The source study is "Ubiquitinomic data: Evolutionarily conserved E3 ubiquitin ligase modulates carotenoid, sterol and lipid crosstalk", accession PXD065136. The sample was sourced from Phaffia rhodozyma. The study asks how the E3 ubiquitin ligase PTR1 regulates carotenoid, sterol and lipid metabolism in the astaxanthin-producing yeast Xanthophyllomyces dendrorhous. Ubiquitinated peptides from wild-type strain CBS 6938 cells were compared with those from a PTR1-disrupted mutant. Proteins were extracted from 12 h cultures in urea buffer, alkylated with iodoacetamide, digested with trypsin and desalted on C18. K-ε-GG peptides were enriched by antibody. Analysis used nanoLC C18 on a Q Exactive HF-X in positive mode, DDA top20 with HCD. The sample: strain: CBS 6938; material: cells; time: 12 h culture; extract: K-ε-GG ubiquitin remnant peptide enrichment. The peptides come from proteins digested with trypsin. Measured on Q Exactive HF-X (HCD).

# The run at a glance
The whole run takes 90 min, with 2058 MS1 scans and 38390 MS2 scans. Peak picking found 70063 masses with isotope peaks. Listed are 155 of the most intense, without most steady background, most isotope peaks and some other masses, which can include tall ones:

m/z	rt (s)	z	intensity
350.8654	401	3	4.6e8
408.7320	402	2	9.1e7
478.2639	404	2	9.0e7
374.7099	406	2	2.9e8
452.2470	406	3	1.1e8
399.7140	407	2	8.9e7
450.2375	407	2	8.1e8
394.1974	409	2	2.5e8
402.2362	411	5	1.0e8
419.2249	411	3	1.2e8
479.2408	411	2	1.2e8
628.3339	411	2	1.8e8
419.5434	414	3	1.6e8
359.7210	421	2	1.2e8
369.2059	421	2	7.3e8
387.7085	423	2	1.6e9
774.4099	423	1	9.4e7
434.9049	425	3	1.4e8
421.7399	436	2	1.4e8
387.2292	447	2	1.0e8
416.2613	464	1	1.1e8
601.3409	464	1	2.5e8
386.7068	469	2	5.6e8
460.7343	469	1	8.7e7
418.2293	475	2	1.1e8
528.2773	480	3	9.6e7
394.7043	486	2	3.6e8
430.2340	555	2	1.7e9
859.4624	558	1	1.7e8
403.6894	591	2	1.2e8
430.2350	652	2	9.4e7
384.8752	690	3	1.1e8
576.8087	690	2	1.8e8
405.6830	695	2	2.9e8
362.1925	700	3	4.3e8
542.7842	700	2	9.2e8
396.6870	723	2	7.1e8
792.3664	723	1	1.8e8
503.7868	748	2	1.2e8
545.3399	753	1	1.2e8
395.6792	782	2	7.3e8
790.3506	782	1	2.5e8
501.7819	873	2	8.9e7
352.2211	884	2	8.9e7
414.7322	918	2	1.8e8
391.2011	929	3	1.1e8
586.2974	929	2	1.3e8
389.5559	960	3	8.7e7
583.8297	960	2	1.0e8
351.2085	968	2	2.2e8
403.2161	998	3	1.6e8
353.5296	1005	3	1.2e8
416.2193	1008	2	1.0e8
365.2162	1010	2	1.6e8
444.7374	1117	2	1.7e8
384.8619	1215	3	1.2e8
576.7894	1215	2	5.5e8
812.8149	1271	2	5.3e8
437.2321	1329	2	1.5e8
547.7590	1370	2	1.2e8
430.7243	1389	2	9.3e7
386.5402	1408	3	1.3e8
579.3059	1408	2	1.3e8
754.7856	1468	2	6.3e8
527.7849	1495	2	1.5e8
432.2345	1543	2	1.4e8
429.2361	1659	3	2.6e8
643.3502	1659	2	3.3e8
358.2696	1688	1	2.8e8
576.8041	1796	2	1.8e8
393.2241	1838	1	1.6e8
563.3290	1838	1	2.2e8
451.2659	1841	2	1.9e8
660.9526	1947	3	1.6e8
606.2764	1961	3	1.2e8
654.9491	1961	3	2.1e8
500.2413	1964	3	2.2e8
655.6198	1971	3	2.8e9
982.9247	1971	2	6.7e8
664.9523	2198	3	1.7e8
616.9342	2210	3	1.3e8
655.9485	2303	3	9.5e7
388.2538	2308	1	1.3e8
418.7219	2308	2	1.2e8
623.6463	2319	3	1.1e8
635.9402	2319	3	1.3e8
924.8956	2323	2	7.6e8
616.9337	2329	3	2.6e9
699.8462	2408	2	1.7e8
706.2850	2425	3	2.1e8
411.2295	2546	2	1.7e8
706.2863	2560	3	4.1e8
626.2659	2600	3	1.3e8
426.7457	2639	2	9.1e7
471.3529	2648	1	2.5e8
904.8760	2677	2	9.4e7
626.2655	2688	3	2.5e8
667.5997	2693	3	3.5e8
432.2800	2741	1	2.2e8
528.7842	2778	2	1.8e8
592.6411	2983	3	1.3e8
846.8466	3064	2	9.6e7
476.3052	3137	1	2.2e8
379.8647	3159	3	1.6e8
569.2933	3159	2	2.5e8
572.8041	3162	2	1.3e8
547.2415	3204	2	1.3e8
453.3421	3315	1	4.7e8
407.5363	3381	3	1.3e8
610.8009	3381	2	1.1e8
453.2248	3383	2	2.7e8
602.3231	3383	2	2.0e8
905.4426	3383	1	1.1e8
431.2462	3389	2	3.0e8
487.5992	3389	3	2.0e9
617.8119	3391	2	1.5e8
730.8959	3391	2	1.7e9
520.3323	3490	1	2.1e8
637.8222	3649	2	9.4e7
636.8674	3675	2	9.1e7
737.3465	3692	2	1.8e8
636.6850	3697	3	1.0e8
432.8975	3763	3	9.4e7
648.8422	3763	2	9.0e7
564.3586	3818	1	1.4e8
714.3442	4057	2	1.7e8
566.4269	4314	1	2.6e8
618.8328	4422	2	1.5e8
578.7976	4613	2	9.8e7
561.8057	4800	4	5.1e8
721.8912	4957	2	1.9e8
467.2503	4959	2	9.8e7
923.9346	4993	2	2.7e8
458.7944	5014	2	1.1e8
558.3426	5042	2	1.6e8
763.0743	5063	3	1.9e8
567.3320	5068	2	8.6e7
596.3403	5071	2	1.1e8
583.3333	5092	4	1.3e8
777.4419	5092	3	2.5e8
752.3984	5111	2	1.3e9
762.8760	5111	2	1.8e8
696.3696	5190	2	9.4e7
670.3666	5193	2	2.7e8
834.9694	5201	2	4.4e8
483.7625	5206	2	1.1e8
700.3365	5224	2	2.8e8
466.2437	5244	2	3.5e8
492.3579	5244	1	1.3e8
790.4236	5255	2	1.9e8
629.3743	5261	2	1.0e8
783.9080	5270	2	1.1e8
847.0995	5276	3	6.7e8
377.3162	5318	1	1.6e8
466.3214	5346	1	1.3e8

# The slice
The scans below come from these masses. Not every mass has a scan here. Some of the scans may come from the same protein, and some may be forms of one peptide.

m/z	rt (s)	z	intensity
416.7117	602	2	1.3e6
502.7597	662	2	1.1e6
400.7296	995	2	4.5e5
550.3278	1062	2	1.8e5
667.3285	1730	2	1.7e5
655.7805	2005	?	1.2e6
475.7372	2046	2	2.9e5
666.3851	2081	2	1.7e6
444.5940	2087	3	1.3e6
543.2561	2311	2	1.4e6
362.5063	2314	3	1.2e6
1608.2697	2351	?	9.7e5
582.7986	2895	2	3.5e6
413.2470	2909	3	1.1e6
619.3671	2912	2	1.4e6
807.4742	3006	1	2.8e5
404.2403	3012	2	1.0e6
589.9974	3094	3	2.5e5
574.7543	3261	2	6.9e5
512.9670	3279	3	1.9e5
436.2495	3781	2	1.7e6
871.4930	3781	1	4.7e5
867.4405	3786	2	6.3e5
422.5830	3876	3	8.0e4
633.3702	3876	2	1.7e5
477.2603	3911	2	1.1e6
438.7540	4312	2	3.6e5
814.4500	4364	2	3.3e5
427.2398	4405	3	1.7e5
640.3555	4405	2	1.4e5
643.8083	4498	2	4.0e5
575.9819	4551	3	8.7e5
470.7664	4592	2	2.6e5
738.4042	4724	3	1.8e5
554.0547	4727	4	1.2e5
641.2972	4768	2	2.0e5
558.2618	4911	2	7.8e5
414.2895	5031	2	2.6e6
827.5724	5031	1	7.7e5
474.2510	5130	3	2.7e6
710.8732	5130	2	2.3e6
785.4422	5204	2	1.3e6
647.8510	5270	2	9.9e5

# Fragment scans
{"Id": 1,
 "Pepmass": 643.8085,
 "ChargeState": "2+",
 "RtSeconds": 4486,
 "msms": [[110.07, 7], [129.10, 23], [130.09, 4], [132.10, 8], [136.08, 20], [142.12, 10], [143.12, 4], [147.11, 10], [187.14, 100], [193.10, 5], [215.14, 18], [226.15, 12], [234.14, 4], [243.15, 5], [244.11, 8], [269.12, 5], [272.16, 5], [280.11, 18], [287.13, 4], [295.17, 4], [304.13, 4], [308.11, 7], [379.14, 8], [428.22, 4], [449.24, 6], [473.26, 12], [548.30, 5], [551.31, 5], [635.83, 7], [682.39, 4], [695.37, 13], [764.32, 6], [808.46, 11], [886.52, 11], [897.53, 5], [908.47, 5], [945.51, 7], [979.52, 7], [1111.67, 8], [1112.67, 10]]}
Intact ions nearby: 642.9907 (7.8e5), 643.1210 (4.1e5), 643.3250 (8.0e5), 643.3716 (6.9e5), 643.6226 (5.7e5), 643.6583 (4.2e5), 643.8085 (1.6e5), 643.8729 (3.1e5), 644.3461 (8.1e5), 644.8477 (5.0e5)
Best candidate: C[+57.0215]FAYEGIDAIK (90%)
Fragment annotation: {"y1": 147.11, "y8": 908.47, "b2": 308.11, "b3": 379.14, "y1-H2O": 129.10, "y1-NH3": 130.09, "a2": 280.11, "immonium Y": 136.08}
Another precursor seems to contribute: WGVHLFVGGTSK (2+), giving y2 234.14, b2 244.11, y5 449.24, y6 548.30, y7 695.37, y8 808.46, y9 945.51

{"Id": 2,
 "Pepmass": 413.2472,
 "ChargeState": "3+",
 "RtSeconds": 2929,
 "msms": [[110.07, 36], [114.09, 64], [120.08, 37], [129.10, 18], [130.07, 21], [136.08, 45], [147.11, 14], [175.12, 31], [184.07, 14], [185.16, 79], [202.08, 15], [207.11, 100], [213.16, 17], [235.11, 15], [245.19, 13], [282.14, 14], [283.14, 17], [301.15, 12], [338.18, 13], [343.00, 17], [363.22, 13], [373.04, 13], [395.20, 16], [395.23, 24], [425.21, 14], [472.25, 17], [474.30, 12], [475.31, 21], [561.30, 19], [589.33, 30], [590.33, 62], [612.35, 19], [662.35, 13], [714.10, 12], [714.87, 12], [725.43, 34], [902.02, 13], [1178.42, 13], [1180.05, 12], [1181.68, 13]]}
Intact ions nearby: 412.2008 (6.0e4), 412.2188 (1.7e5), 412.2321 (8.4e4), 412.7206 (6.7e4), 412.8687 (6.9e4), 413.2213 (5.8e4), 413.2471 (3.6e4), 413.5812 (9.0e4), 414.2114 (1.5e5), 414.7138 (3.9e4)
Best candidate: LVNSVLTHVAGK (90%)
Fragment annotation: {"y1": 147.11, "y6": 612.35, "y7": 725.43, "y7 2+": 363.22, "b2": 213.16, "y1-H2O": 129.10, "a2": 185.16, "int. VNS-H2O": 283.14, "int. VNS": 301.15, "int. THV": 338.18, "immonium H": 110.07}

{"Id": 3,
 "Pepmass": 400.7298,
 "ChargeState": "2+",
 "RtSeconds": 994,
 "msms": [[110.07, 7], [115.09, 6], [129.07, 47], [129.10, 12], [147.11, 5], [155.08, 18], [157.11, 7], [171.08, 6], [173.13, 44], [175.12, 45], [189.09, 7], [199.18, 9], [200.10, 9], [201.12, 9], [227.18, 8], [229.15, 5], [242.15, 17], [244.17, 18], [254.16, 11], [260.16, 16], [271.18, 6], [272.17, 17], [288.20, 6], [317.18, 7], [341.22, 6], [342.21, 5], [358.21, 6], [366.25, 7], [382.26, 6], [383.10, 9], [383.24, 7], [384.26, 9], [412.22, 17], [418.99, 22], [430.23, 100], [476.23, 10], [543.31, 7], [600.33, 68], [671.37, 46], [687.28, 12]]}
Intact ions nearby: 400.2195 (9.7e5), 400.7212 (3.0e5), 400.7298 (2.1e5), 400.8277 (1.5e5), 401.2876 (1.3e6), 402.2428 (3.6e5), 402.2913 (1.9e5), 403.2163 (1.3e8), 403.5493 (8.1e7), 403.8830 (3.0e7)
Best candidate: TVLENPK (95%)
Fragment annotation: {"y1": 147.11, "y2": 244.17, "y3": 358.21, "y5": 600.33, "b2": 201.12, "y1-H2O": 129.10, "a2": 173.13}

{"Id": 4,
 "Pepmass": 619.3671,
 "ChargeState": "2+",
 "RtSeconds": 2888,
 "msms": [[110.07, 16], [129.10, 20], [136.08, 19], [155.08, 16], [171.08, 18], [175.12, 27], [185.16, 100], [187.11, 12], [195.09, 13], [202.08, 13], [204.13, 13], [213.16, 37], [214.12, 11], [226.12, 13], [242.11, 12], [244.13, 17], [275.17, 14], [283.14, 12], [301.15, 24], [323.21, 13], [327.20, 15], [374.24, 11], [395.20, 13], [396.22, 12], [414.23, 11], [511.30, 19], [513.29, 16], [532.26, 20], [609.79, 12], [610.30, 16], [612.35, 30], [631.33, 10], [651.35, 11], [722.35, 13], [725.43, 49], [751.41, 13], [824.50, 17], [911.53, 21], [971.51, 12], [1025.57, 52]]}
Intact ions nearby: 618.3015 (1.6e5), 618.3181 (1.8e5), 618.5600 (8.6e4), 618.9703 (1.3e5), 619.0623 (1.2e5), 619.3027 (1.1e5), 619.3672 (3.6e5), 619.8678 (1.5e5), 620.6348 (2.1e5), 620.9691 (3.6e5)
The same neutral mass as scan 2, at another charge. The peaks in common include that scan's b2, y6 and y7.
Best candidate: LVNSVLTHVAGK (99%)
Fragment annotation: {"y2": 204.13, "y3": 275.17, "y4": 374.24, "y5": 511.30, "y6": 612.35, "y7": 725.43, "y8": 824.50, "y9": 911.53, "y10": 1025.57, "y10 2+": 513.29, "b2": 213.16, "b3": 327.20, "b4": 414.23, "y1-H2O": 129.10, "y2-NH3": 187.11, "b4-H2O": 396.22, "a2": 185.16, "int. NS": 202.08, "int. VN": 214.12, "int. VNS-H2O": 283.14, "int. VNS": 301.15, "immonium H": 110.07}

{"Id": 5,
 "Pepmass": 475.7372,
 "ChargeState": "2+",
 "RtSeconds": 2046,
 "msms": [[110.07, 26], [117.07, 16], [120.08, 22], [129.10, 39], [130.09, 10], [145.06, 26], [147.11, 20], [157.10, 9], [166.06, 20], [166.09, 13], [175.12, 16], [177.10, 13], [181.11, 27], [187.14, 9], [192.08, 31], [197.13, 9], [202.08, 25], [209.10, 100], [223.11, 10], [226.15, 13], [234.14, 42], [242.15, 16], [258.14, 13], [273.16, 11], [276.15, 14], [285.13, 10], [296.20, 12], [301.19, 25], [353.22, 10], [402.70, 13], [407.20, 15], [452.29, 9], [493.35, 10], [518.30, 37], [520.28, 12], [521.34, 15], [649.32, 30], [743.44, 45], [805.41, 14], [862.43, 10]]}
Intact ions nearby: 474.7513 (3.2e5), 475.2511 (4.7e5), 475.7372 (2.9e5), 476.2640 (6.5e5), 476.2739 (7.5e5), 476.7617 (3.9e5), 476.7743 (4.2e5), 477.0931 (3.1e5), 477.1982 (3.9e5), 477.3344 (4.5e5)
Best candidate: SGGVELMEK picked at isotope +1 (99%)
Fragment annotation: {"y1": 147.11, "y2": 276.15, "y3": 407.20, "y4": 520.28, "y5": 649.32, "y7": 805.41, "y8": 862.43, "b2": 145.06, "b3": 202.08, "y1-H2O": 129.10, "y1-NH3": 130.09, "y2-H2O": 258.14, "a2": 117.07}

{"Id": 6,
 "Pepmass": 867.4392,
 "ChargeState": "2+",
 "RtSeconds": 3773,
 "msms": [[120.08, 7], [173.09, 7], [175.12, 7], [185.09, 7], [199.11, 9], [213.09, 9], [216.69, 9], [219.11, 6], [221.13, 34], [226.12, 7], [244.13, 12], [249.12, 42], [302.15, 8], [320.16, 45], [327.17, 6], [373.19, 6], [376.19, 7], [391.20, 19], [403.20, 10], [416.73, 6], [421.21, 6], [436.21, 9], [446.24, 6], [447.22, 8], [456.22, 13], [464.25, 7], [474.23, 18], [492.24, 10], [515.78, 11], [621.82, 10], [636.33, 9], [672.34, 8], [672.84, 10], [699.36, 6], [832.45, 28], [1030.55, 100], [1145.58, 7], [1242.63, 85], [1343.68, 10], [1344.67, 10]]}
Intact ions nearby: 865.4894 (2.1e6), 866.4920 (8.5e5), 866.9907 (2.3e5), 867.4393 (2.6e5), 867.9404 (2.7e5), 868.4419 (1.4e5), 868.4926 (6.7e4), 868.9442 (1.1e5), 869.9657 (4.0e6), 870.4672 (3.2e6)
Best candidate: TFAATPDPTPVSISSSR (99%)
Fragment annotation: {"y1": 175.12, "y4": 436.21, "y6": 636.33, "y8": 832.45, "y8 2+": 416.73, "y10": 1030.55, "y10 2+": 515.78, "y11": 1145.58, "y12": 1242.63, "y12 2+": 621.82, "y13": 1343.68, "y13 2+": 672.34, "b2": 249.12, "b3": 320.16, "b4": 391.20, "b5": 492.24, "b3-H2O": 302.15, "b4-H2O": 373.19, "b5-H2O": 474.23, "a2": 221.13, "a5": 464.25, "int. AT": 173.09, "int. PD-CO": 185.09, "int. TP": 199.11, "int. PD": 213.09, "int. FA": 219.11, "int. AAT-H2O": 226.12, "int. AAT": 244.13, "immonium F": 120.08, "y13 2+ 13C": 672.84}

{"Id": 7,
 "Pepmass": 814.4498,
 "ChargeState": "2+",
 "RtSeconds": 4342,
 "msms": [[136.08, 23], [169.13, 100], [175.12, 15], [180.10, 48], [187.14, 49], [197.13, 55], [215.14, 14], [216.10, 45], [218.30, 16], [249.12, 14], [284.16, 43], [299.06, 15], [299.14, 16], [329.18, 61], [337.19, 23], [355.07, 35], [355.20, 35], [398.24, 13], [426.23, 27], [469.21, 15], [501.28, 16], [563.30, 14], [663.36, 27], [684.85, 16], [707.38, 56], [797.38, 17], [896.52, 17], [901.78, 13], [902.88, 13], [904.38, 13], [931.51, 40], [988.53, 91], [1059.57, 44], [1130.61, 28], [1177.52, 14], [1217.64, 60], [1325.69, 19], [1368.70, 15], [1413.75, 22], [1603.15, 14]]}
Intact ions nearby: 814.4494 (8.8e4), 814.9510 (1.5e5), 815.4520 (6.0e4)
Best candidate: TIPVSAAGPASLSESIK (99%)
Fragment annotation: {"y5": 563.30, "y9": 931.51, "y10": 988.53, "y11": 1059.57, "y12": 1130.61, "y13": 1217.64, "y15": 1413.75, "y15 2+": 707.38, "b2": 215.14, "b15": 1368.70, "b2-H2O": 197.13, "a2": 187.14, "int. PVS": 284.16, "int. VSAA": 329.18, "int. PVSA": 355.20, "int. PVSAA": 426.23}

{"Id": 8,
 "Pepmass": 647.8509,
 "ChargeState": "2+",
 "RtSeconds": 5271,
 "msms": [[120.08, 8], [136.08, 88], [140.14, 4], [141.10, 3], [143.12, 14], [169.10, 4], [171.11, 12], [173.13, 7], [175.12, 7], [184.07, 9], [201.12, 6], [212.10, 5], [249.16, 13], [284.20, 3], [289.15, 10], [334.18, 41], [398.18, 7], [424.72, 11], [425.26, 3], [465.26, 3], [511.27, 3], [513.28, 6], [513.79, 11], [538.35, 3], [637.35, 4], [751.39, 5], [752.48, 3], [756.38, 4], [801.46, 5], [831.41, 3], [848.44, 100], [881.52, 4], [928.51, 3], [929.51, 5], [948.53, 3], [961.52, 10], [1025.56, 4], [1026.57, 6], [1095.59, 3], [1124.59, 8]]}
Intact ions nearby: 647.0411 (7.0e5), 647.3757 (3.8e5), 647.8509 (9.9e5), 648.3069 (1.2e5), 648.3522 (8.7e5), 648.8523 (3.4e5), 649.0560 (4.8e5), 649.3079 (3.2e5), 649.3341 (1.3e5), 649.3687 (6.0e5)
Best candidate: GLYIPNWIYR (99%)
Fragment annotation: {"y1": 175.12, "y4": 637.35, "y5": 751.39, "y6": 848.44, "y6 2+": 424.72, "y7": 961.52, "y8": 1124.59, "b2": 171.11, "b3": 334.18, "a2": 143.12, "int. PN": 212.10, "int. PNW": 398.18, "int. IPNW": 511.27, "immonium Y": 136.08}

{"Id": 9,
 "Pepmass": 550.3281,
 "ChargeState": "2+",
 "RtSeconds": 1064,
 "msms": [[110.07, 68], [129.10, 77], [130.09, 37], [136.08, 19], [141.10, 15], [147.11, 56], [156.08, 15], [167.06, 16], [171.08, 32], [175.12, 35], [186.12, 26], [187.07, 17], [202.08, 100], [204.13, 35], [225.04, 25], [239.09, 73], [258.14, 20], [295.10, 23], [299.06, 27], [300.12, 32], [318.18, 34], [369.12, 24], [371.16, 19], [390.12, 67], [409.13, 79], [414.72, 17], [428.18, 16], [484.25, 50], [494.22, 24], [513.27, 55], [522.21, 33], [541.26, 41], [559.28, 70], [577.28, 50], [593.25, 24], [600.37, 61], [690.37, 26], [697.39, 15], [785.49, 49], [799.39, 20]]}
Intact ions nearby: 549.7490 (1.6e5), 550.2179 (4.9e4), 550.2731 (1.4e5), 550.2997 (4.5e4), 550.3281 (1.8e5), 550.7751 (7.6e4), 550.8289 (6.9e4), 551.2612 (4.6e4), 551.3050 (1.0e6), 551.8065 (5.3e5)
Best candidate: SNIGKPVTVGK (99%)
Fragment annotation: {"y1": 147.11, "y2": 204.13, "y6": 600.37, "y8": 785.49, "b2": 202.08, "y1-H2O": 129.10, "y1-NH3": 130.09, "y2-H2O": 186.12, "int. TVG": 258.14}

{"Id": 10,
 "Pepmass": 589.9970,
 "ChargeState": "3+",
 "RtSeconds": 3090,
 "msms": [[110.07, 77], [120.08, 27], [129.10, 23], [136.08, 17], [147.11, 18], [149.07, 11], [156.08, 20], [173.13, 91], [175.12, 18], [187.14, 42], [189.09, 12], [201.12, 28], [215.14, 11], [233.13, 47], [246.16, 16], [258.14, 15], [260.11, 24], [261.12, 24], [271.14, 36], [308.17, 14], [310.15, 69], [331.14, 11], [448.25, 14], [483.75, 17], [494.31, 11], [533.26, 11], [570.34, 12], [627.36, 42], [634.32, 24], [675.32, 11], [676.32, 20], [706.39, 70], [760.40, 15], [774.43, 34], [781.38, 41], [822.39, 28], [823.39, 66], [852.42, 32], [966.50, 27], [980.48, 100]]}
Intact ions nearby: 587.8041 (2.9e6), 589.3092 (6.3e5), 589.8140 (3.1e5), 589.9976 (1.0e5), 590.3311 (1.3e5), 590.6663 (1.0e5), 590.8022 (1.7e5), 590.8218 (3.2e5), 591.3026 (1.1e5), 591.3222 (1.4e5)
Best candidate: LGHHIISVHFGPQVAR (90%)
Fragment annotation: {"y1": 175.12, "y2": 246.16, "y5": 570.34, "y6": 627.36, "y7": 774.43, "b3": 308.17, "immonium H": 110.07, "immonium F": 120.08}
Another precursor seems to contribute: TVGAAFADVSSR (2+), giving b2 201.12, b3 258.14, y4 448.25, y6 634.32, y7 781.38, y8 852.42, y10 980.48

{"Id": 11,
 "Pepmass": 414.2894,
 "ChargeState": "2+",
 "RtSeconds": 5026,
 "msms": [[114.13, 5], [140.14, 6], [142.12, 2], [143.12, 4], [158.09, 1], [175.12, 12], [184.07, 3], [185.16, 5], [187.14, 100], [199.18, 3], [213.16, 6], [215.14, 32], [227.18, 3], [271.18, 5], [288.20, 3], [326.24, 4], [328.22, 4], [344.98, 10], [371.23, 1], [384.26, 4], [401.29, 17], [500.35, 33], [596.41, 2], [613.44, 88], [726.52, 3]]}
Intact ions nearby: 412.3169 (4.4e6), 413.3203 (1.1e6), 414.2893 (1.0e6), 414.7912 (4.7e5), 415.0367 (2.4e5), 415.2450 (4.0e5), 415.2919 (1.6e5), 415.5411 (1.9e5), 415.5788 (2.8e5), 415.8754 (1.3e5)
Best candidate: TLLVLLR (99%)
Fragment annotation: {"y1": 175.12, "y2": 288.20, "y3": 401.29, "y4": 500.35, "y5": 613.44, "y6": 726.52, "b2": 215.14, "b3": 328.22, "y1-NH3": 158.09, "y2-NH3": 271.18, "y3-NH3": 384.26, "y5-NH3": 596.41, "a2": 187.14, "int. LV-CO": 185.16, "int. LL-CO": 199.18, "int. LV": 213.16, "int. LL": 227.18, "int. LLV": 326.24}

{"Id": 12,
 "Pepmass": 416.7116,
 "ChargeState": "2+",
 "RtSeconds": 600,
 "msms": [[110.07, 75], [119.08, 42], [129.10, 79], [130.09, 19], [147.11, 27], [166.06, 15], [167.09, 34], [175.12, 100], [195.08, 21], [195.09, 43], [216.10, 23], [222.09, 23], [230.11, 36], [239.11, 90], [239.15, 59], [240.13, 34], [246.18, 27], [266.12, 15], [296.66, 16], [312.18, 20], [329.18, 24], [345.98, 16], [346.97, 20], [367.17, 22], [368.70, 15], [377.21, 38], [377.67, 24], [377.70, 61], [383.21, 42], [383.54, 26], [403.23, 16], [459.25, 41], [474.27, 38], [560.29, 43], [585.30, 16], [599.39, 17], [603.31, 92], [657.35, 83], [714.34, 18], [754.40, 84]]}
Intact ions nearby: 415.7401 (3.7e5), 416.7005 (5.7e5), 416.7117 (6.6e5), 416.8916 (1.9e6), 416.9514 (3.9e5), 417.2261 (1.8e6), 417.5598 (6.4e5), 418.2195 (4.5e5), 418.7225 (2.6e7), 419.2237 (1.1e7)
Best candidate: TQEAIDR (98%)
Fragment annotation: {"y1": 175.12, "y3": 403.23, "y4": 474.27, "y5": 603.31, "b2": 230.11, "y5-H2O": 585.30, "y6-NH3": 714.34}
Another precursor seems to contribute: THQKPPTFHR (3+), giving b2 239.11, y2 312.18, b3 367.17, y3 459.25, y4 560.29, y5 657.35, y6 754.40

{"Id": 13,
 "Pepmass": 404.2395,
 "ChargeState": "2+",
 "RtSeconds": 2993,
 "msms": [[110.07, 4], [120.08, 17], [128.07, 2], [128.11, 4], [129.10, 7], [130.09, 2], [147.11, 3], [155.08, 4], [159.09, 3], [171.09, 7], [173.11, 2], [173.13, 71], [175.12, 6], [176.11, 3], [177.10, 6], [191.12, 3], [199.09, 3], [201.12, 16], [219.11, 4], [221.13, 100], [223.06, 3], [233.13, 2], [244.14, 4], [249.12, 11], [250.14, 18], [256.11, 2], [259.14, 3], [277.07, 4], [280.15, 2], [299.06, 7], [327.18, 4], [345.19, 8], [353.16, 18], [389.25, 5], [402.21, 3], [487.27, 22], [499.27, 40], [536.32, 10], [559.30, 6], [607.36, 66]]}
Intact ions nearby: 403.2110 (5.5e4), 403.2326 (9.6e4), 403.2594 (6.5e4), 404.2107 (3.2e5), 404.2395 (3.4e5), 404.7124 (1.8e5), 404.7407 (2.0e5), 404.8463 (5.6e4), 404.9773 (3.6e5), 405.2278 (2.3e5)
Best candidate: TVAFLTR (95%)
Fragment annotation: {"y1": 175.12, "y3": 389.25, "y4": 536.32, "y5": 607.36, "b2": 201.12, "y2-NH3": 259.14, "a2": 173.13, "immonium F": 120.08}

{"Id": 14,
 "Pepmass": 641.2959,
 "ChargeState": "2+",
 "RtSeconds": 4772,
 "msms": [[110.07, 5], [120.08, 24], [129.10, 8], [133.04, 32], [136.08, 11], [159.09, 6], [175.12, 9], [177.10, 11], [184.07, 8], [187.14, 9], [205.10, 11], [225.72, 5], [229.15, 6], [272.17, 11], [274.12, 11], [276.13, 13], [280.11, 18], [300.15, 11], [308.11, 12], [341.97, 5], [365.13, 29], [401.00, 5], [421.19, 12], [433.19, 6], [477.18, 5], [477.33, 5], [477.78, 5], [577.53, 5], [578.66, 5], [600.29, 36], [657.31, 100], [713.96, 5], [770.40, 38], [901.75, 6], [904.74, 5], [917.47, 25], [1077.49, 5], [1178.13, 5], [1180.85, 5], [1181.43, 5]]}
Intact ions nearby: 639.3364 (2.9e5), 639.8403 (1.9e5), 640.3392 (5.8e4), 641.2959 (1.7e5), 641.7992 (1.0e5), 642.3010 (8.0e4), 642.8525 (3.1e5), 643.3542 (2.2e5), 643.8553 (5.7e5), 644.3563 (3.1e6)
Best candidate: GFC[+57.0215]FLGPAC[+57.0215]PR (99%)
Fragment annotation: {"y1": 175.12, "y2": 272.17, "y5": 600.29, "y6": 657.31, "y7": 770.40, "y8": 917.47, "y9": 1077.49, "b2": 205.10, "b3": 365.13, "a2": 177.10, "int. FC[+57.0215]-CO": 280.11, "int. FC[+57.0215]": 308.11, "int. C[+57.0215]FL": 421.19, "immonium F": 120.08, "immonium C(cam)": 133.04}

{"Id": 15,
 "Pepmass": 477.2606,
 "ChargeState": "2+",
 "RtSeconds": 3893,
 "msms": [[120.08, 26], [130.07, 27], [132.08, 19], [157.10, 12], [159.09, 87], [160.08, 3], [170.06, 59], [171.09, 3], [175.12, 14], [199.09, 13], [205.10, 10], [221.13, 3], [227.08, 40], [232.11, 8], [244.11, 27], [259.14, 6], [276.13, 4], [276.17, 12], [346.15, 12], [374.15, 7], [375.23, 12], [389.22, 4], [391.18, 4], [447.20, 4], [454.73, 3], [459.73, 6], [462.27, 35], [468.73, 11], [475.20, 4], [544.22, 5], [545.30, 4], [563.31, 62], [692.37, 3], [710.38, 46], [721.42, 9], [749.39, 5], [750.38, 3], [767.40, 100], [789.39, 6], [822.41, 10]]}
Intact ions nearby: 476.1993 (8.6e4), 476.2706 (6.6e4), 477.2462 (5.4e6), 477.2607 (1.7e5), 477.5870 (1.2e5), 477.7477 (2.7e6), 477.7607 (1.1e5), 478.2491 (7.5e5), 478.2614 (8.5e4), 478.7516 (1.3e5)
Best candidate: TMFQLVSK (60%)
Fragment annotation: {"y6": 721.42, "b7-H2O": 789.39, "a2": 205.10, "immonium F": 120.08}
Another precursor seems to contribute: WGFTSVTR (2+), giving y1 175.12, b2 244.11, y2 276.17, y3 375.23, b3 391.18, y4 462.27, y5 563.31, y6 710.38, y7 767.40

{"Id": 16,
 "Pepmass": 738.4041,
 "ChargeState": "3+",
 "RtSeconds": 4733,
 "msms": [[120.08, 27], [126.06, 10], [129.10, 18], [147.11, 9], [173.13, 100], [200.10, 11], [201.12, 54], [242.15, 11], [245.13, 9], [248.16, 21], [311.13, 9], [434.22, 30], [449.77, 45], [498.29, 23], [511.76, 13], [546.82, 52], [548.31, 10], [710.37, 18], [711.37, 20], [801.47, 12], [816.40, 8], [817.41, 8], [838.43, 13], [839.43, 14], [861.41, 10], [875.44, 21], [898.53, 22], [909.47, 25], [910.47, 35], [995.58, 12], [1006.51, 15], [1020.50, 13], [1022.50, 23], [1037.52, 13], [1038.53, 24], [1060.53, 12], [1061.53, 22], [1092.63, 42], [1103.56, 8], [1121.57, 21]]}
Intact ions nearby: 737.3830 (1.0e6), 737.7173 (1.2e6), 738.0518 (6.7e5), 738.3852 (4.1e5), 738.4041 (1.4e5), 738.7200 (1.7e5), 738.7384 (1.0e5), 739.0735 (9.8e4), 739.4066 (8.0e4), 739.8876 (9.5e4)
Best candidate: HTQPSPLNFVPPPPVPVHPR (90%)
Fragment annotation: {"y7": 801.47, "y8": 898.53, "y8 2+": 449.77, "y9": 995.58, "y9 2+": 498.29, "y10": 1092.63, "y10 2+": 546.82, "b8": 875.44, "b9": 1022.50, "b9 2+": 511.76, "b10": 1121.57, "b10-H2O": 1103.56, "immonium F": 120.08}

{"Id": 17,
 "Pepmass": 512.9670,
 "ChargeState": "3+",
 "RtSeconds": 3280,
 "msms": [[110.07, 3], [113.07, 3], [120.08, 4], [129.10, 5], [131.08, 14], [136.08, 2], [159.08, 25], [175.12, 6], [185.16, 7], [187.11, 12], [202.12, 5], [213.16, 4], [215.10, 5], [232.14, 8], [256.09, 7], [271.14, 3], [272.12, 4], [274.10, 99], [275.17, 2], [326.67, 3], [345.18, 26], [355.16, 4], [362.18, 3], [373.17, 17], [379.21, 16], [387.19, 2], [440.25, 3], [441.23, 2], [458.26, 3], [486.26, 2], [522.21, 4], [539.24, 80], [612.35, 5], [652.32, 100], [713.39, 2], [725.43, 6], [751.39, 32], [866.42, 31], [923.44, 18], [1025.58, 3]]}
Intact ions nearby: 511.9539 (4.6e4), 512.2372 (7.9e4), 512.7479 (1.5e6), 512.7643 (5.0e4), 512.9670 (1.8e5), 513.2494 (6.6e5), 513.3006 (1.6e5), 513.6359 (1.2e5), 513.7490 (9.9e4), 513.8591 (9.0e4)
Compared with scan 4, this peptide measures about 299.16 Da heavier. Shared peaks include that scan's y3, y6, y7 and y10. Moved by the same mass: that scan's b4 to 713.39 (b6 here).
Best candidate: GK[+114.0429]LVNSVLTHVAGK (90%)
Fragment annotation: {"y3": 275.17, "y6": 612.35, "y7": 725.43, "y10": 1025.58, "b6": 713.39, "y1-H2O": 129.10, "y2-NH3": 187.11, "immonium H": 110.07}
Another precursor seems to contribute: TGDVIC[+57.0215]FGR (2+), giving b2 159.08, y1 175.12, y2 232.14, b3 274.10, b4 373.17, y3 379.21, b5 486.26, y4 539.24, y5 652.32, y6 751.39, y7 866.42, y8 923.44

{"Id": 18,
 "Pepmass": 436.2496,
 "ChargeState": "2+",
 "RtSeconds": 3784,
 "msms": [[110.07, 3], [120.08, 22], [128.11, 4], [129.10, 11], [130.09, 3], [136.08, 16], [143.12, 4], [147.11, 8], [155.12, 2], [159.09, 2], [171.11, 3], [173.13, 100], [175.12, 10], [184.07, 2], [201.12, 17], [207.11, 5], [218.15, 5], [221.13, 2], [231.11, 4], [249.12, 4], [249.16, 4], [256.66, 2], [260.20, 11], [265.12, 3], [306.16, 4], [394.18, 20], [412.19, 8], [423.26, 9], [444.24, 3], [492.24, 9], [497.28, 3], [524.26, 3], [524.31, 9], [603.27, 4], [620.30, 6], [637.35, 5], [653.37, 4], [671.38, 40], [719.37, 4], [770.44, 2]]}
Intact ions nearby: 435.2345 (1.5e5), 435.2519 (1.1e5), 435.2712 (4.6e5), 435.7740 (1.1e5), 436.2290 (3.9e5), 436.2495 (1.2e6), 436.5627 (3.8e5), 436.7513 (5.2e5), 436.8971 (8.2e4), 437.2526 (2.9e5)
Best candidate: TVFTYLK (99%)
Fragment annotation: {"y1": 147.11, "y2": 260.20, "y3": 423.26, "y4": 524.31, "y5": 671.38, "y6": 770.44, "b2": 201.12, "y1-H2O": 129.10, "y1-NH3": 130.09, "y5-H2O": 653.37, "a2": 173.13, "int. FT-CO": 221.13, "int. FT-H2O": 231.11, "int. FT": 249.12, "int. TY": 265.12, "int. FTY-H2O": 394.18, "int. FTY": 412.19, "immonium F": 120.08, "immonium Y": 136.08}

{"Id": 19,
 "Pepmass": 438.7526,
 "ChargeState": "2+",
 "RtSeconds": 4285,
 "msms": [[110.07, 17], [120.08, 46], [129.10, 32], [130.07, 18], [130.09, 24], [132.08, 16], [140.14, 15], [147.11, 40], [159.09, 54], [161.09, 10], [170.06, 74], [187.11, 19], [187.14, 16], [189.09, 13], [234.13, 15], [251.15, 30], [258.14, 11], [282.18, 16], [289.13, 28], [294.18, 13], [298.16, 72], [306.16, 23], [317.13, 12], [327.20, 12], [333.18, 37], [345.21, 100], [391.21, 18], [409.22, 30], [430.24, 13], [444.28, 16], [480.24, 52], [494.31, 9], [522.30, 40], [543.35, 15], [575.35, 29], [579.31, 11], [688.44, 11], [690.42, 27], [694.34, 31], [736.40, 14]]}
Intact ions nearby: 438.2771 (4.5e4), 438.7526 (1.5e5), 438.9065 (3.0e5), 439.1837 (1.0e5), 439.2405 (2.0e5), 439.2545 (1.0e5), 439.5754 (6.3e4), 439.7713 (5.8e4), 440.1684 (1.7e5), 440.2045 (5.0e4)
Best candidate: WFVVPTK (99%)
Fragment annotation: {"y1": 147.11, "y3": 345.21, "y4": 444.28, "y5": 543.35, "y6": 690.42, "y1-H2O": 129.10, "y1-NH3": 130.09, "y3-H2O": 327.20, "a2": 306.16, "parent-NH3 2+": 430.24, "immonium F": 120.08, "immonium W": 159.09}

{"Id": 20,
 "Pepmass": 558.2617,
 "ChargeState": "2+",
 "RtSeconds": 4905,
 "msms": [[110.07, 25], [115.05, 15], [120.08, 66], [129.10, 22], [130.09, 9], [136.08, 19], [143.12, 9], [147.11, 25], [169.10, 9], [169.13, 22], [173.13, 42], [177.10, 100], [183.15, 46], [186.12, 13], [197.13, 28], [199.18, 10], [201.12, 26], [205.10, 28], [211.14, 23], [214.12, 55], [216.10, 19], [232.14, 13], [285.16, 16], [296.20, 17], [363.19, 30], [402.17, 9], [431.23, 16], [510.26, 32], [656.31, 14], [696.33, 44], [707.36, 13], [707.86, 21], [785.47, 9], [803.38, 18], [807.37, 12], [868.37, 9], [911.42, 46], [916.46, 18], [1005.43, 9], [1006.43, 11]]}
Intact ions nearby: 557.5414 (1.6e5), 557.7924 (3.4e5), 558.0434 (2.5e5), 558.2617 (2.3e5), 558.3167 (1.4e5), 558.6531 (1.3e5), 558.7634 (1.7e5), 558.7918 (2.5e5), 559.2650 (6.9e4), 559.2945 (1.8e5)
Best candidate: GFSQWFSEK (99%)
Fragment annotation: {"y1": 147.11, "y3": 363.19, "y4": 510.26, "y5": 696.33, "y7": 911.42, "b2": 205.10, "y1-H2O": 129.10, "y1-NH3": 130.09, "y6-NH3": 807.37, "b4-H2O": 402.17, "a2": 177.10, "int. SQ": 216.10, "immonium F": 120.08}

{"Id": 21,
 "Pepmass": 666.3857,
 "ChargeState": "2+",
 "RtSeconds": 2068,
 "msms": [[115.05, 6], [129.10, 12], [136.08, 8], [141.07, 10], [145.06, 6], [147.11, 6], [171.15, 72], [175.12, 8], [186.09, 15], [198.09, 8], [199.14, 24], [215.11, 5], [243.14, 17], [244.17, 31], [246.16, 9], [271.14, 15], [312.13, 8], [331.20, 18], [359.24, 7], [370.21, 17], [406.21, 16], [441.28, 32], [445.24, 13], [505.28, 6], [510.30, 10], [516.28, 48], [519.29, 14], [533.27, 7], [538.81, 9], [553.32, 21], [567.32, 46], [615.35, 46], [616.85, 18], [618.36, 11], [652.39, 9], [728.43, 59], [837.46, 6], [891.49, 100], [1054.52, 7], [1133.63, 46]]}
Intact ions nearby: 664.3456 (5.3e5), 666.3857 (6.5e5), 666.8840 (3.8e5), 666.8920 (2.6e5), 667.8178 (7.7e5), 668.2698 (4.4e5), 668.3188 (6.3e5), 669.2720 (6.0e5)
Best candidate: VVK[+114.0429]YLVANSPK (99%)
Fragment annotation: {"y1": 147.11, "y2": 244.17, "y3": 331.20, "y4": 445.24, "y5": 516.28, "y6": 615.35, "y7": 728.43, "y8": 891.49, "y9": 1133.63, "y9 2+": 567.32, "y10 2+": 616.85, "b2": 199.14, "b3": 441.28, "y1-H2O": 129.10, "a2": 171.15, "int. AN": 186.09, "int. K[+114.0429]Y": 406.21, "int. VK[+114.0429]Y": 505.28, "int. K[+114.0429]YL": 519.29, "int. VK[+114.0429]YL": 618.36, "immonium Y": 136.08}

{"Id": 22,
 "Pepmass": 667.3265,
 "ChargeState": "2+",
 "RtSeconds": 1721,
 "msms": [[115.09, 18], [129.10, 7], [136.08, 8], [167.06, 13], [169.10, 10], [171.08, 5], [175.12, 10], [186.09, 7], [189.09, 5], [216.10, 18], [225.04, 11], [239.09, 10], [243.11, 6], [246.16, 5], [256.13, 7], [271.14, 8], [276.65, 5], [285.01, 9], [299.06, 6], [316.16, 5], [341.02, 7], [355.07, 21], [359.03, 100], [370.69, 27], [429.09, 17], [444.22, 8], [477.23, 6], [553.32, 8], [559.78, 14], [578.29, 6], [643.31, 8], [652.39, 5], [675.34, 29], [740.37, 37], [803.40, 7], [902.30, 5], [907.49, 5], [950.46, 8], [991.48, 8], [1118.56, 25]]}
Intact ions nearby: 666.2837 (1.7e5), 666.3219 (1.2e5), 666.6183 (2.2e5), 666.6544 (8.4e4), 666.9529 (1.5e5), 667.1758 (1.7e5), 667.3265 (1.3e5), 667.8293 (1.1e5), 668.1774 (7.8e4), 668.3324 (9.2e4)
Best candidate: SQPAFQPGSTASR (99%)
Fragment annotation: {"y1": 175.12, "y6": 578.29, "y7": 675.34, "y8": 803.40, "y9": 950.46, "y11": 1118.56, "y11 2+": 559.78, "b2": 216.10, "y3-NH3": 316.16, "int. QPAF": 444.22}

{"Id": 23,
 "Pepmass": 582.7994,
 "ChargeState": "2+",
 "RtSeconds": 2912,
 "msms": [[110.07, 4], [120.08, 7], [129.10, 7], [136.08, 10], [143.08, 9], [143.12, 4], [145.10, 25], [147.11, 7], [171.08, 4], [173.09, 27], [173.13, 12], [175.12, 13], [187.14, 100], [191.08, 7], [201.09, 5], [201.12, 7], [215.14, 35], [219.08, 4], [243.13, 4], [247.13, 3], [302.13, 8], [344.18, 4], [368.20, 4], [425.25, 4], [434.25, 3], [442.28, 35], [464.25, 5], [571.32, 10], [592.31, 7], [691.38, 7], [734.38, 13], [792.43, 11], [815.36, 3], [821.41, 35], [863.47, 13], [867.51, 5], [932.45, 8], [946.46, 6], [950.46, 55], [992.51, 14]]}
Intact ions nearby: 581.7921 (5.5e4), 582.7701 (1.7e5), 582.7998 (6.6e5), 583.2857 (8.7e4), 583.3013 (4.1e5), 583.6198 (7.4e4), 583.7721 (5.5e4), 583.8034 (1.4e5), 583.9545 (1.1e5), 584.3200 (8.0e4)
Best candidate: TAEATVQSMVK (98%)
Fragment annotation: {"y1": 147.11, "y4": 464.25, "y5": 592.31, "y6": 691.38, "y7": 792.43, "y8": 863.47, "y9": 992.51, "b2": 173.09, "b3": 302.13, "y1-H2O": 129.10, "a2": 145.10}
Another precursor seems to contribute: TLESYEPAVR (2+), giving y1 175.12, b2 215.14, b3 344.18, y4 442.28, y5 571.32, y6 734.38, y7 821.41, y8 950.46

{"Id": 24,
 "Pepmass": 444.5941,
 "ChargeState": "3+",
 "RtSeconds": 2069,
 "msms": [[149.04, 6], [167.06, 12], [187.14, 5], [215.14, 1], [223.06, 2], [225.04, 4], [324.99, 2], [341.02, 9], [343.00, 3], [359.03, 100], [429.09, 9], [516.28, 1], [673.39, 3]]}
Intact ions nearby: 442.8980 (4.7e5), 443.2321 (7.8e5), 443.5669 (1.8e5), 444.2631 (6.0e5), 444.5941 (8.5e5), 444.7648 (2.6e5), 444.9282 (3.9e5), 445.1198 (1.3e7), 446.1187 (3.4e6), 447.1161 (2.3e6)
Best candidate: VVK[+114.0429]YLVANSPK (55%) / VVKYLVANSPK[+114.0429] (5%)
The site of the modification is ambiguous.
Fragment annotation for the leading candidate: {"y5": 516.28}

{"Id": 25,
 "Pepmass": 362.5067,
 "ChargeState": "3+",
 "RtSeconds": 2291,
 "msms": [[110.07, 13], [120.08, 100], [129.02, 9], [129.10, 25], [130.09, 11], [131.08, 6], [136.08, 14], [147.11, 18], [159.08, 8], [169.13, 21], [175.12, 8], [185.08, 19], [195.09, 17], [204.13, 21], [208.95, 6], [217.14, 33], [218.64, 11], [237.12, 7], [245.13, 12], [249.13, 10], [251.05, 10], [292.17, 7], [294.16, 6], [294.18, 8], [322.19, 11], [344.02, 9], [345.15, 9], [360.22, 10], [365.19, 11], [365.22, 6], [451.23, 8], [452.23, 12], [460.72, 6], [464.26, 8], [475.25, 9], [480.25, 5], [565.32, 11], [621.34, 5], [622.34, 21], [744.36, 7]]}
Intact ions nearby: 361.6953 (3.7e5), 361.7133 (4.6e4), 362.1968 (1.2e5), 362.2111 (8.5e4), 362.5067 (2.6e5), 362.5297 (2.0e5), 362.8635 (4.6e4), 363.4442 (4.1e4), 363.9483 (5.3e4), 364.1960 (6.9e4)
Best candidate: FGHTYDAFK (99%)
Fragment annotation: {"y1": 147.11, "y2": 294.18, "y3": 365.22, "y4": 480.25, "y6": 744.36, "y1-H2O": 129.10, "y1-NH3": 130.09, "y8-H2O 2+": 460.72, "immonium H": 110.07, "immonium F": 120.08, "immonium Y": 136.08}

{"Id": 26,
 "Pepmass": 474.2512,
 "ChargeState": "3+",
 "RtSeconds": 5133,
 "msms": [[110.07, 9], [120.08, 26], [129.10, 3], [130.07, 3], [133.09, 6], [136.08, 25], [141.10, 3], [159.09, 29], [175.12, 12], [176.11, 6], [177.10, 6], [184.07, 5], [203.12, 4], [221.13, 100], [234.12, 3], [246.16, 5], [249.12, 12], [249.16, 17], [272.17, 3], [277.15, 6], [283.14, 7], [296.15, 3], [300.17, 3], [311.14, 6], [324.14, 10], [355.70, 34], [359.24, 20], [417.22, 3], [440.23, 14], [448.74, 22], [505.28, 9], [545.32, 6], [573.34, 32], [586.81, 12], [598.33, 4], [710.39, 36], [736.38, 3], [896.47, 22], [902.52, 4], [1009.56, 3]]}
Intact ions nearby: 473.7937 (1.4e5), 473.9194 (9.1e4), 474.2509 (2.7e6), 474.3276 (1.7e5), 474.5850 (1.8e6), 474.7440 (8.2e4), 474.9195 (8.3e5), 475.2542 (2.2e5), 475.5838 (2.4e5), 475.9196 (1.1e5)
Best candidate: TFYLWHVDLAR (99%)
Fragment annotation: {"y1": 175.12, "y2": 246.16, "y3": 359.24, "y5": 573.34, "y6": 710.39, "y6 2+": 355.70, "y7": 896.47, "y7 2+": 448.74, "y8": 1009.56, "y8 2+": 505.28, "y9 2+": 586.81, "b2": 249.12, "y7-NH3 2+": 440.23, "a2": 221.13, "int. YL-CO": 249.16, "int. LW-CO": 272.17, "int. YL": 277.15, "int. FY-CO": 283.14, "int. WH-CO": 296.15, "int. LW": 300.17, "int. FY": 311.14, "int. WH": 324.14, "immonium H": 110.07, "immonium F": 120.08, "immonium Y": 136.08, "immonium W": 159.09}

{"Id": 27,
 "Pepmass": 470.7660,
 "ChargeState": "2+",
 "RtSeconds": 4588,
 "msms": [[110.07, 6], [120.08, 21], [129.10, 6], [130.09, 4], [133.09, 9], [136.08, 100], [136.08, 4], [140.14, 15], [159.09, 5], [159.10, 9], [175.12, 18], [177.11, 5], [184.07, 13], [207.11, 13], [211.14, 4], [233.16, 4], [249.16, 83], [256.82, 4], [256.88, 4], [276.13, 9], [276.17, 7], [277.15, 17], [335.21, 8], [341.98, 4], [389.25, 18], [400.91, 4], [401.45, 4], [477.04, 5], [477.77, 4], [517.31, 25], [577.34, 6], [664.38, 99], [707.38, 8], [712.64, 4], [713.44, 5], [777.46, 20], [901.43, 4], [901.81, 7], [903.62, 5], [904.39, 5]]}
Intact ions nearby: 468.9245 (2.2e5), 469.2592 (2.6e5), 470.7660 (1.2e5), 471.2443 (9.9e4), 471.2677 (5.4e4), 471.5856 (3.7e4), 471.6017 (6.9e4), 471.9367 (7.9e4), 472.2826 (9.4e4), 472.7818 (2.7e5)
Best candidate: YLFQLTR (99%)
Fragment annotation: {"y1": 175.12, "y2": 276.17, "y3": 389.25, "y4": 517.31, "y5": 664.38, "y6": 777.46, "b2": 277.15, "a2": 249.16, "int. FQ": 276.13, "immonium F": 120.08, "immonium Y": 136.08}

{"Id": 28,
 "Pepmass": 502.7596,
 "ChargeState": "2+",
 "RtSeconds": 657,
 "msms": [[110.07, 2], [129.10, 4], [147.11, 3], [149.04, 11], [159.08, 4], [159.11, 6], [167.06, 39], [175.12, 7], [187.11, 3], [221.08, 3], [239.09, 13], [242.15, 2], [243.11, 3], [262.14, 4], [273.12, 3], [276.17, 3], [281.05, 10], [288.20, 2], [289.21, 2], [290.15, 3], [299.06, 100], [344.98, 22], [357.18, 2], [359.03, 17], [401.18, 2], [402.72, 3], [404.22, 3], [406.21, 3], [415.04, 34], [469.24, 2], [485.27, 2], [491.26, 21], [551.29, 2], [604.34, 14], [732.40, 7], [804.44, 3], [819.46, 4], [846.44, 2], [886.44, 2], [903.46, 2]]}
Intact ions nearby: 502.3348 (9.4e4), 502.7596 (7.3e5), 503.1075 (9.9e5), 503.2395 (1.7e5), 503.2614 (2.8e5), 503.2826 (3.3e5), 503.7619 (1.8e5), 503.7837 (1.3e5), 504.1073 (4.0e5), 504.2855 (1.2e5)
Best candidate: TGNQLSQTR (99%)
Fragment annotation: {"y1": 175.12, "y2": 276.17, "y3": 404.22, "y4": 491.26, "y5": 604.34, "y6": 732.40, "y7": 846.44, "y8": 903.46, "b2": 159.08, "b3": 273.12, "b4": 401.18, "y8-NH3": 886.44}

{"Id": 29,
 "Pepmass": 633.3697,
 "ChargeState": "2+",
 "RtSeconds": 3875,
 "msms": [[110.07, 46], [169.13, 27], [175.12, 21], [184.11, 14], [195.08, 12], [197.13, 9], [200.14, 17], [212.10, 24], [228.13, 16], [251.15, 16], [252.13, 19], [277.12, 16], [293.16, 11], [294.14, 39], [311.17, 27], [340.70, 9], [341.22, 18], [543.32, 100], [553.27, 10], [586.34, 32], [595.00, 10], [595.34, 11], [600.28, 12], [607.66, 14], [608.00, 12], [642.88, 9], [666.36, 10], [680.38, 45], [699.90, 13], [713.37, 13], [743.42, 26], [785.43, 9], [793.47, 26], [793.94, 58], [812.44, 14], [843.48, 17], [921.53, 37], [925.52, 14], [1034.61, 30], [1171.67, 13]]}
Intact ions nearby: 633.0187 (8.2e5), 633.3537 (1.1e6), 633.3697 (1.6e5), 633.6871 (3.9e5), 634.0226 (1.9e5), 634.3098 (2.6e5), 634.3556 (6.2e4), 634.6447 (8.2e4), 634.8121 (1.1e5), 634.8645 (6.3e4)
Best candidate: NLLLVLHSSNR (99%)
Fragment annotation: {"y1": 175.12, "y5": 600.28, "y6": 713.37, "y7": 812.44, "y8": 925.52, "b2": 228.13, "b3": 341.22, "a2": 200.14, "immonium H": 110.07}
Another precursor seems to contribute: NPVTSNLHLQIHPSAIR (3+), giving b2 212.10, b3 311.17, y5 543.32, y6 680.38, y7 793.47, y8 921.53, y9 1034.61, y10 1171.67

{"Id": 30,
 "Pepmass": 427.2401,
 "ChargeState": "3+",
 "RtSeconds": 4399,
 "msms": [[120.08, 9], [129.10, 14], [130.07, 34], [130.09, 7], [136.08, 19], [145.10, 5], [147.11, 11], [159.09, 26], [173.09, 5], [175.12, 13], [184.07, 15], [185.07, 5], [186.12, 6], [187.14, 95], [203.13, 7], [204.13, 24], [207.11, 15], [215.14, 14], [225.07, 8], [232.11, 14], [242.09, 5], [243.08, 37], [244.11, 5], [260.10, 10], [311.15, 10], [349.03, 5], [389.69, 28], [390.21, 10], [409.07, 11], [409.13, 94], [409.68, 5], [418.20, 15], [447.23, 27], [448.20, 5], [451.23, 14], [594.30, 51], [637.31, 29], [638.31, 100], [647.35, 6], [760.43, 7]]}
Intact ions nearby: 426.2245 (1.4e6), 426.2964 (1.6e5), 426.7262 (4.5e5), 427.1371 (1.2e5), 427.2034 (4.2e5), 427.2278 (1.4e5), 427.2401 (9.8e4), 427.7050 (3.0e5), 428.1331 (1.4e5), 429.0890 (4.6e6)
Best candidate: AYTALISHLYK (90%)
Fragment annotation: {"y1": 147.11, "y5": 647.35, "y6": 760.43, "y1-H2O": 129.10, "y1-NH3": 130.09, "a2": 207.11, "immonium Y": 136.08}

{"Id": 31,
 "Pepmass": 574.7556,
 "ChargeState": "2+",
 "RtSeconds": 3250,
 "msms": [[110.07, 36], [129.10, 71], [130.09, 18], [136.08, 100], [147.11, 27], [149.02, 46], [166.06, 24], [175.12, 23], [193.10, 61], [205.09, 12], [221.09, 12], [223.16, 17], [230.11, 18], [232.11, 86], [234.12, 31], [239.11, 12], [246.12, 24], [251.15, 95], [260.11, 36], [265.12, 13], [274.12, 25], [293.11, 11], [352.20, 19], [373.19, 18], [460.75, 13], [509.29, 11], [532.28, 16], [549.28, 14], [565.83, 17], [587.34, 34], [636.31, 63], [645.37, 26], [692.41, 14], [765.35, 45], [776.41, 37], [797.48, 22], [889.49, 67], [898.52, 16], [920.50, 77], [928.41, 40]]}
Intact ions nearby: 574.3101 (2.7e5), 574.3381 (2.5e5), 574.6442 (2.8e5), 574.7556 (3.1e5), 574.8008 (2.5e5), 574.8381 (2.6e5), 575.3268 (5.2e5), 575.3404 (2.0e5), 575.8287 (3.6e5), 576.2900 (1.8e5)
Best candidate: GYYESWTSR (99%)
Fragment annotation: {"y1": 175.12, "y4": 549.28, "y5": 636.31, "y6": 765.35, "y7": 928.41, "b2": 221.09, "a2": 193.10, "immonium Y": 136.08}
Another precursor seems to contribute: C[+57.0215]VLMLQQTR (2+), giving b2 260.11, b3 373.19, y4 532.28, y5 645.37, y6 776.41, y7 889.49

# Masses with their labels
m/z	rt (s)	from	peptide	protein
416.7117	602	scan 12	TQEAIDR	Ribosome recycling factor domain (A0A0F7SI28)
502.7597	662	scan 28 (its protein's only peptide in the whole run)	TGNQLSQTR	WW domain-containing protein (A0A0F7SII2) (rests on one peptide)
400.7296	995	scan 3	TVLENPK	Pattern-formation protein/guanine nucleotide exchange factor (A0A0F7SK31)
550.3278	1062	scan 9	SNIGKPVTVGK	WD40 repeat protein (A0A0F7SSH5)
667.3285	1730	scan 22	SQPAFQPGSTASR	WD40 repeat protein (A0A0F7SSH5)
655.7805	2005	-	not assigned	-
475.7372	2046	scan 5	SGGVELMEK picked at isotope +1	Eukaryotic translation initiation factor 2 subunit alpha (A0A0F7SP08)
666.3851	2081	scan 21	VVK[+114.0429]YLVANSPK	Thioredoxin-like fold (A0A0F7SQK0)
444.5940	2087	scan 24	VVK[+114.0429]YLVANSPK (uncertain)	Thioredoxin-like fold (A0A0F7SQK0), if the peptide is right
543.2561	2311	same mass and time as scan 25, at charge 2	FGHTYDAFK	Eukaryotic translation initiation factor 2 subunit alpha (A0A0F7SP08)
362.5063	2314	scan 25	FGHTYDAFK	Eukaryotic translation initiation factor 2 subunit alpha (A0A0F7SP08)
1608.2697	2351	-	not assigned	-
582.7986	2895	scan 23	TAEATVQSMVK	Pattern-formation protein/guanine nucleotide exchange factor (A0A0F7SK31)
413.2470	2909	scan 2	LVNSVLTHVAGK	Eukaryotic translation initiation factor 2 subunit alpha (A0A0F7SP08)
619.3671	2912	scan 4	LVNSVLTHVAGK	Eukaryotic translation initiation factor 2 subunit alpha (A0A0F7SP08)
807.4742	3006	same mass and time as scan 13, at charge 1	TVAFLTR	Pattern-formation protein/guanine nucleotide exchange factor (A0A0F7SK31)
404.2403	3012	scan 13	TVAFLTR	Pattern-formation protein/guanine nucleotide exchange factor (A0A0F7SK31)
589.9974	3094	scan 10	LGHHIISVHFGPQVAR	DNA-directed RNA polymerase III subunit RPC3 (A0A0F7SUK5)
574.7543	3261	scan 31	GYYESWTSR	Thioredoxin-like fold (A0A0F7SQK0)
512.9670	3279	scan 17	GK[+114.0429]LVNSVLTHVAGK	Eukaryotic translation initiation factor 2 subunit alpha (A0A0F7SP08)
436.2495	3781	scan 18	TVFTYLK	Pattern-formation protein/guanine nucleotide exchange factor (A0A0F7SK31)
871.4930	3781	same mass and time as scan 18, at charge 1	TVFTYLK	Pattern-formation protein/guanine nucleotide exchange factor (A0A0F7SK31)
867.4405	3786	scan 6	TFAATPDPTPVSISSSR	WD40 repeat protein (A0A0F7SSH5)
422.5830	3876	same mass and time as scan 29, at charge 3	NLLLVLHSSNR	Pattern-formation protein/guanine nucleotide exchange factor (A0A0F7SK31)
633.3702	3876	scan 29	NLLLVLHSSNR	Pattern-formation protein/guanine nucleotide exchange factor (A0A0F7SK31)
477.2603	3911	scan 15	TMFQLVSK (uncertain)	Pattern-formation protein/guanine nucleotide exchange factor (A0A0F7SK31), if the peptide is right
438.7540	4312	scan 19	WFVVPTK	WD40 repeat protein (A0A0F7SSH5)
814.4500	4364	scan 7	TIPVSAAGPASLSESIK	Pattern-formation protein/guanine nucleotide exchange factor (A0A0F7SK31)
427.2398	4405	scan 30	AYTALISHLYK	DNA-directed RNA polymerase III subunit RPC3 (A0A0F7SUK5)
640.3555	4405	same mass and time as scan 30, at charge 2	AYTALISHLYK	DNA-directed RNA polymerase III subunit RPC3 (A0A0F7SUK5)
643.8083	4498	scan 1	C[+57.0215]FAYEGIDAIK	Eukaryotic translation initiation factor 2 subunit alpha (A0A0F7SP08)
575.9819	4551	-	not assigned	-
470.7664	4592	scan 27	YLFQLTR	Pattern-formation protein/guanine nucleotide exchange factor (A0A0F7SK31)
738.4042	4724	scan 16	HTQPSPLNFVPPPPVPVHPR	mRNA 3'-end-processing protein (A0A0F7SEY0)
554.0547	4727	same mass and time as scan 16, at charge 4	HTQPSPLNFVPPPPVPVHPR	mRNA 3'-end-processing protein (A0A0F7SEY0)
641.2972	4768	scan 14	GFC[+57.0215]FLGPAC[+57.0215]PR	mRNA 3'-end-processing protein (A0A0F7SEY0)
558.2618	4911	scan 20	GFSQWFSEK	Ribosome recycling factor domain (A0A0F7SI28)
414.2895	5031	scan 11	TLLVLLR	DNA-directed RNA polymerase III subunit RPC3 (A0A0F7SUK5)
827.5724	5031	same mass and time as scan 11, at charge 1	TLLVLLR	DNA-directed RNA polymerase III subunit RPC3 (A0A0F7SUK5)
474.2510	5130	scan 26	TFYLWHVDLAR	DNA-directed RNA polymerase III subunit RPC3 (A0A0F7SUK5)
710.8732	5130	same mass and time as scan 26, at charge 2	TFYLWHVDLAR	DNA-directed RNA polymerase III subunit RPC3 (A0A0F7SUK5)
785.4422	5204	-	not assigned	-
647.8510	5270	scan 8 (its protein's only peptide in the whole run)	GLYIPNWIYR	ER lumen protein-retaining receptor (A0A0F7SH16) (rests on one peptide)

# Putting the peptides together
- Scans 1, 2, 4, 5, 17 and 25: 5 peptides of Eukaryotic translation initiation factor 2 subunit alpha (A0A0F7SP08, Phaffia rhodozyma). These scans cover residues 100-113, 133-141, 187-197 and 233-241 of its 299 residues.
- Scans 3, 7, 13, 18, 23, 27 and 29: 7 peptides of Pattern-formation protein/guanine nucleotide exchange factor (A0A0F7SK31, Phaffia rhodozyma). These scans cover residues 76-82, 212-246, 367-373, 505-511 and 1457-1467 of its 1543 residues. Scan 15 may belong here too.
- Scans 6, 9, 19 and 22: 4 peptides of WD40 repeat protein (A0A0F7SSH5, Phaffia rhodozyma). These scans cover residues 249-255, 483-495, 961-977 and 1078-1088 of its 1262 residues.
- Scans 10, 11, 26 and 30: 4 peptides of DNA-directed RNA polymerase III subunit RPC3 (A0A0F7SUK5, Phaffia rhodozyma). These scans cover residues 9-24, 269-275 and 578-599 of its 684 residues.
- Scans 12 and 20: 2 peptides of Ribosome recycling factor domain (A0A0F7SI28, Phaffia rhodozyma). These scans cover residues 120-135 of its 281 residues.
- Scans 14 and 16: 2 peptides of mRNA 3'-end-processing protein (A0A0F7SEY0, Phaffia rhodozyma). These scans cover residues 64-83 and 153-163 of its 300 residues.
- Scans 21 and 31: 2 peptides of Thioredoxin-like fold (A0A0F7SQK0, Phaffia rhodozyma). These scans cover residues 81-91 and 262-270 of its 279 residues. Scan 24 may belong here too.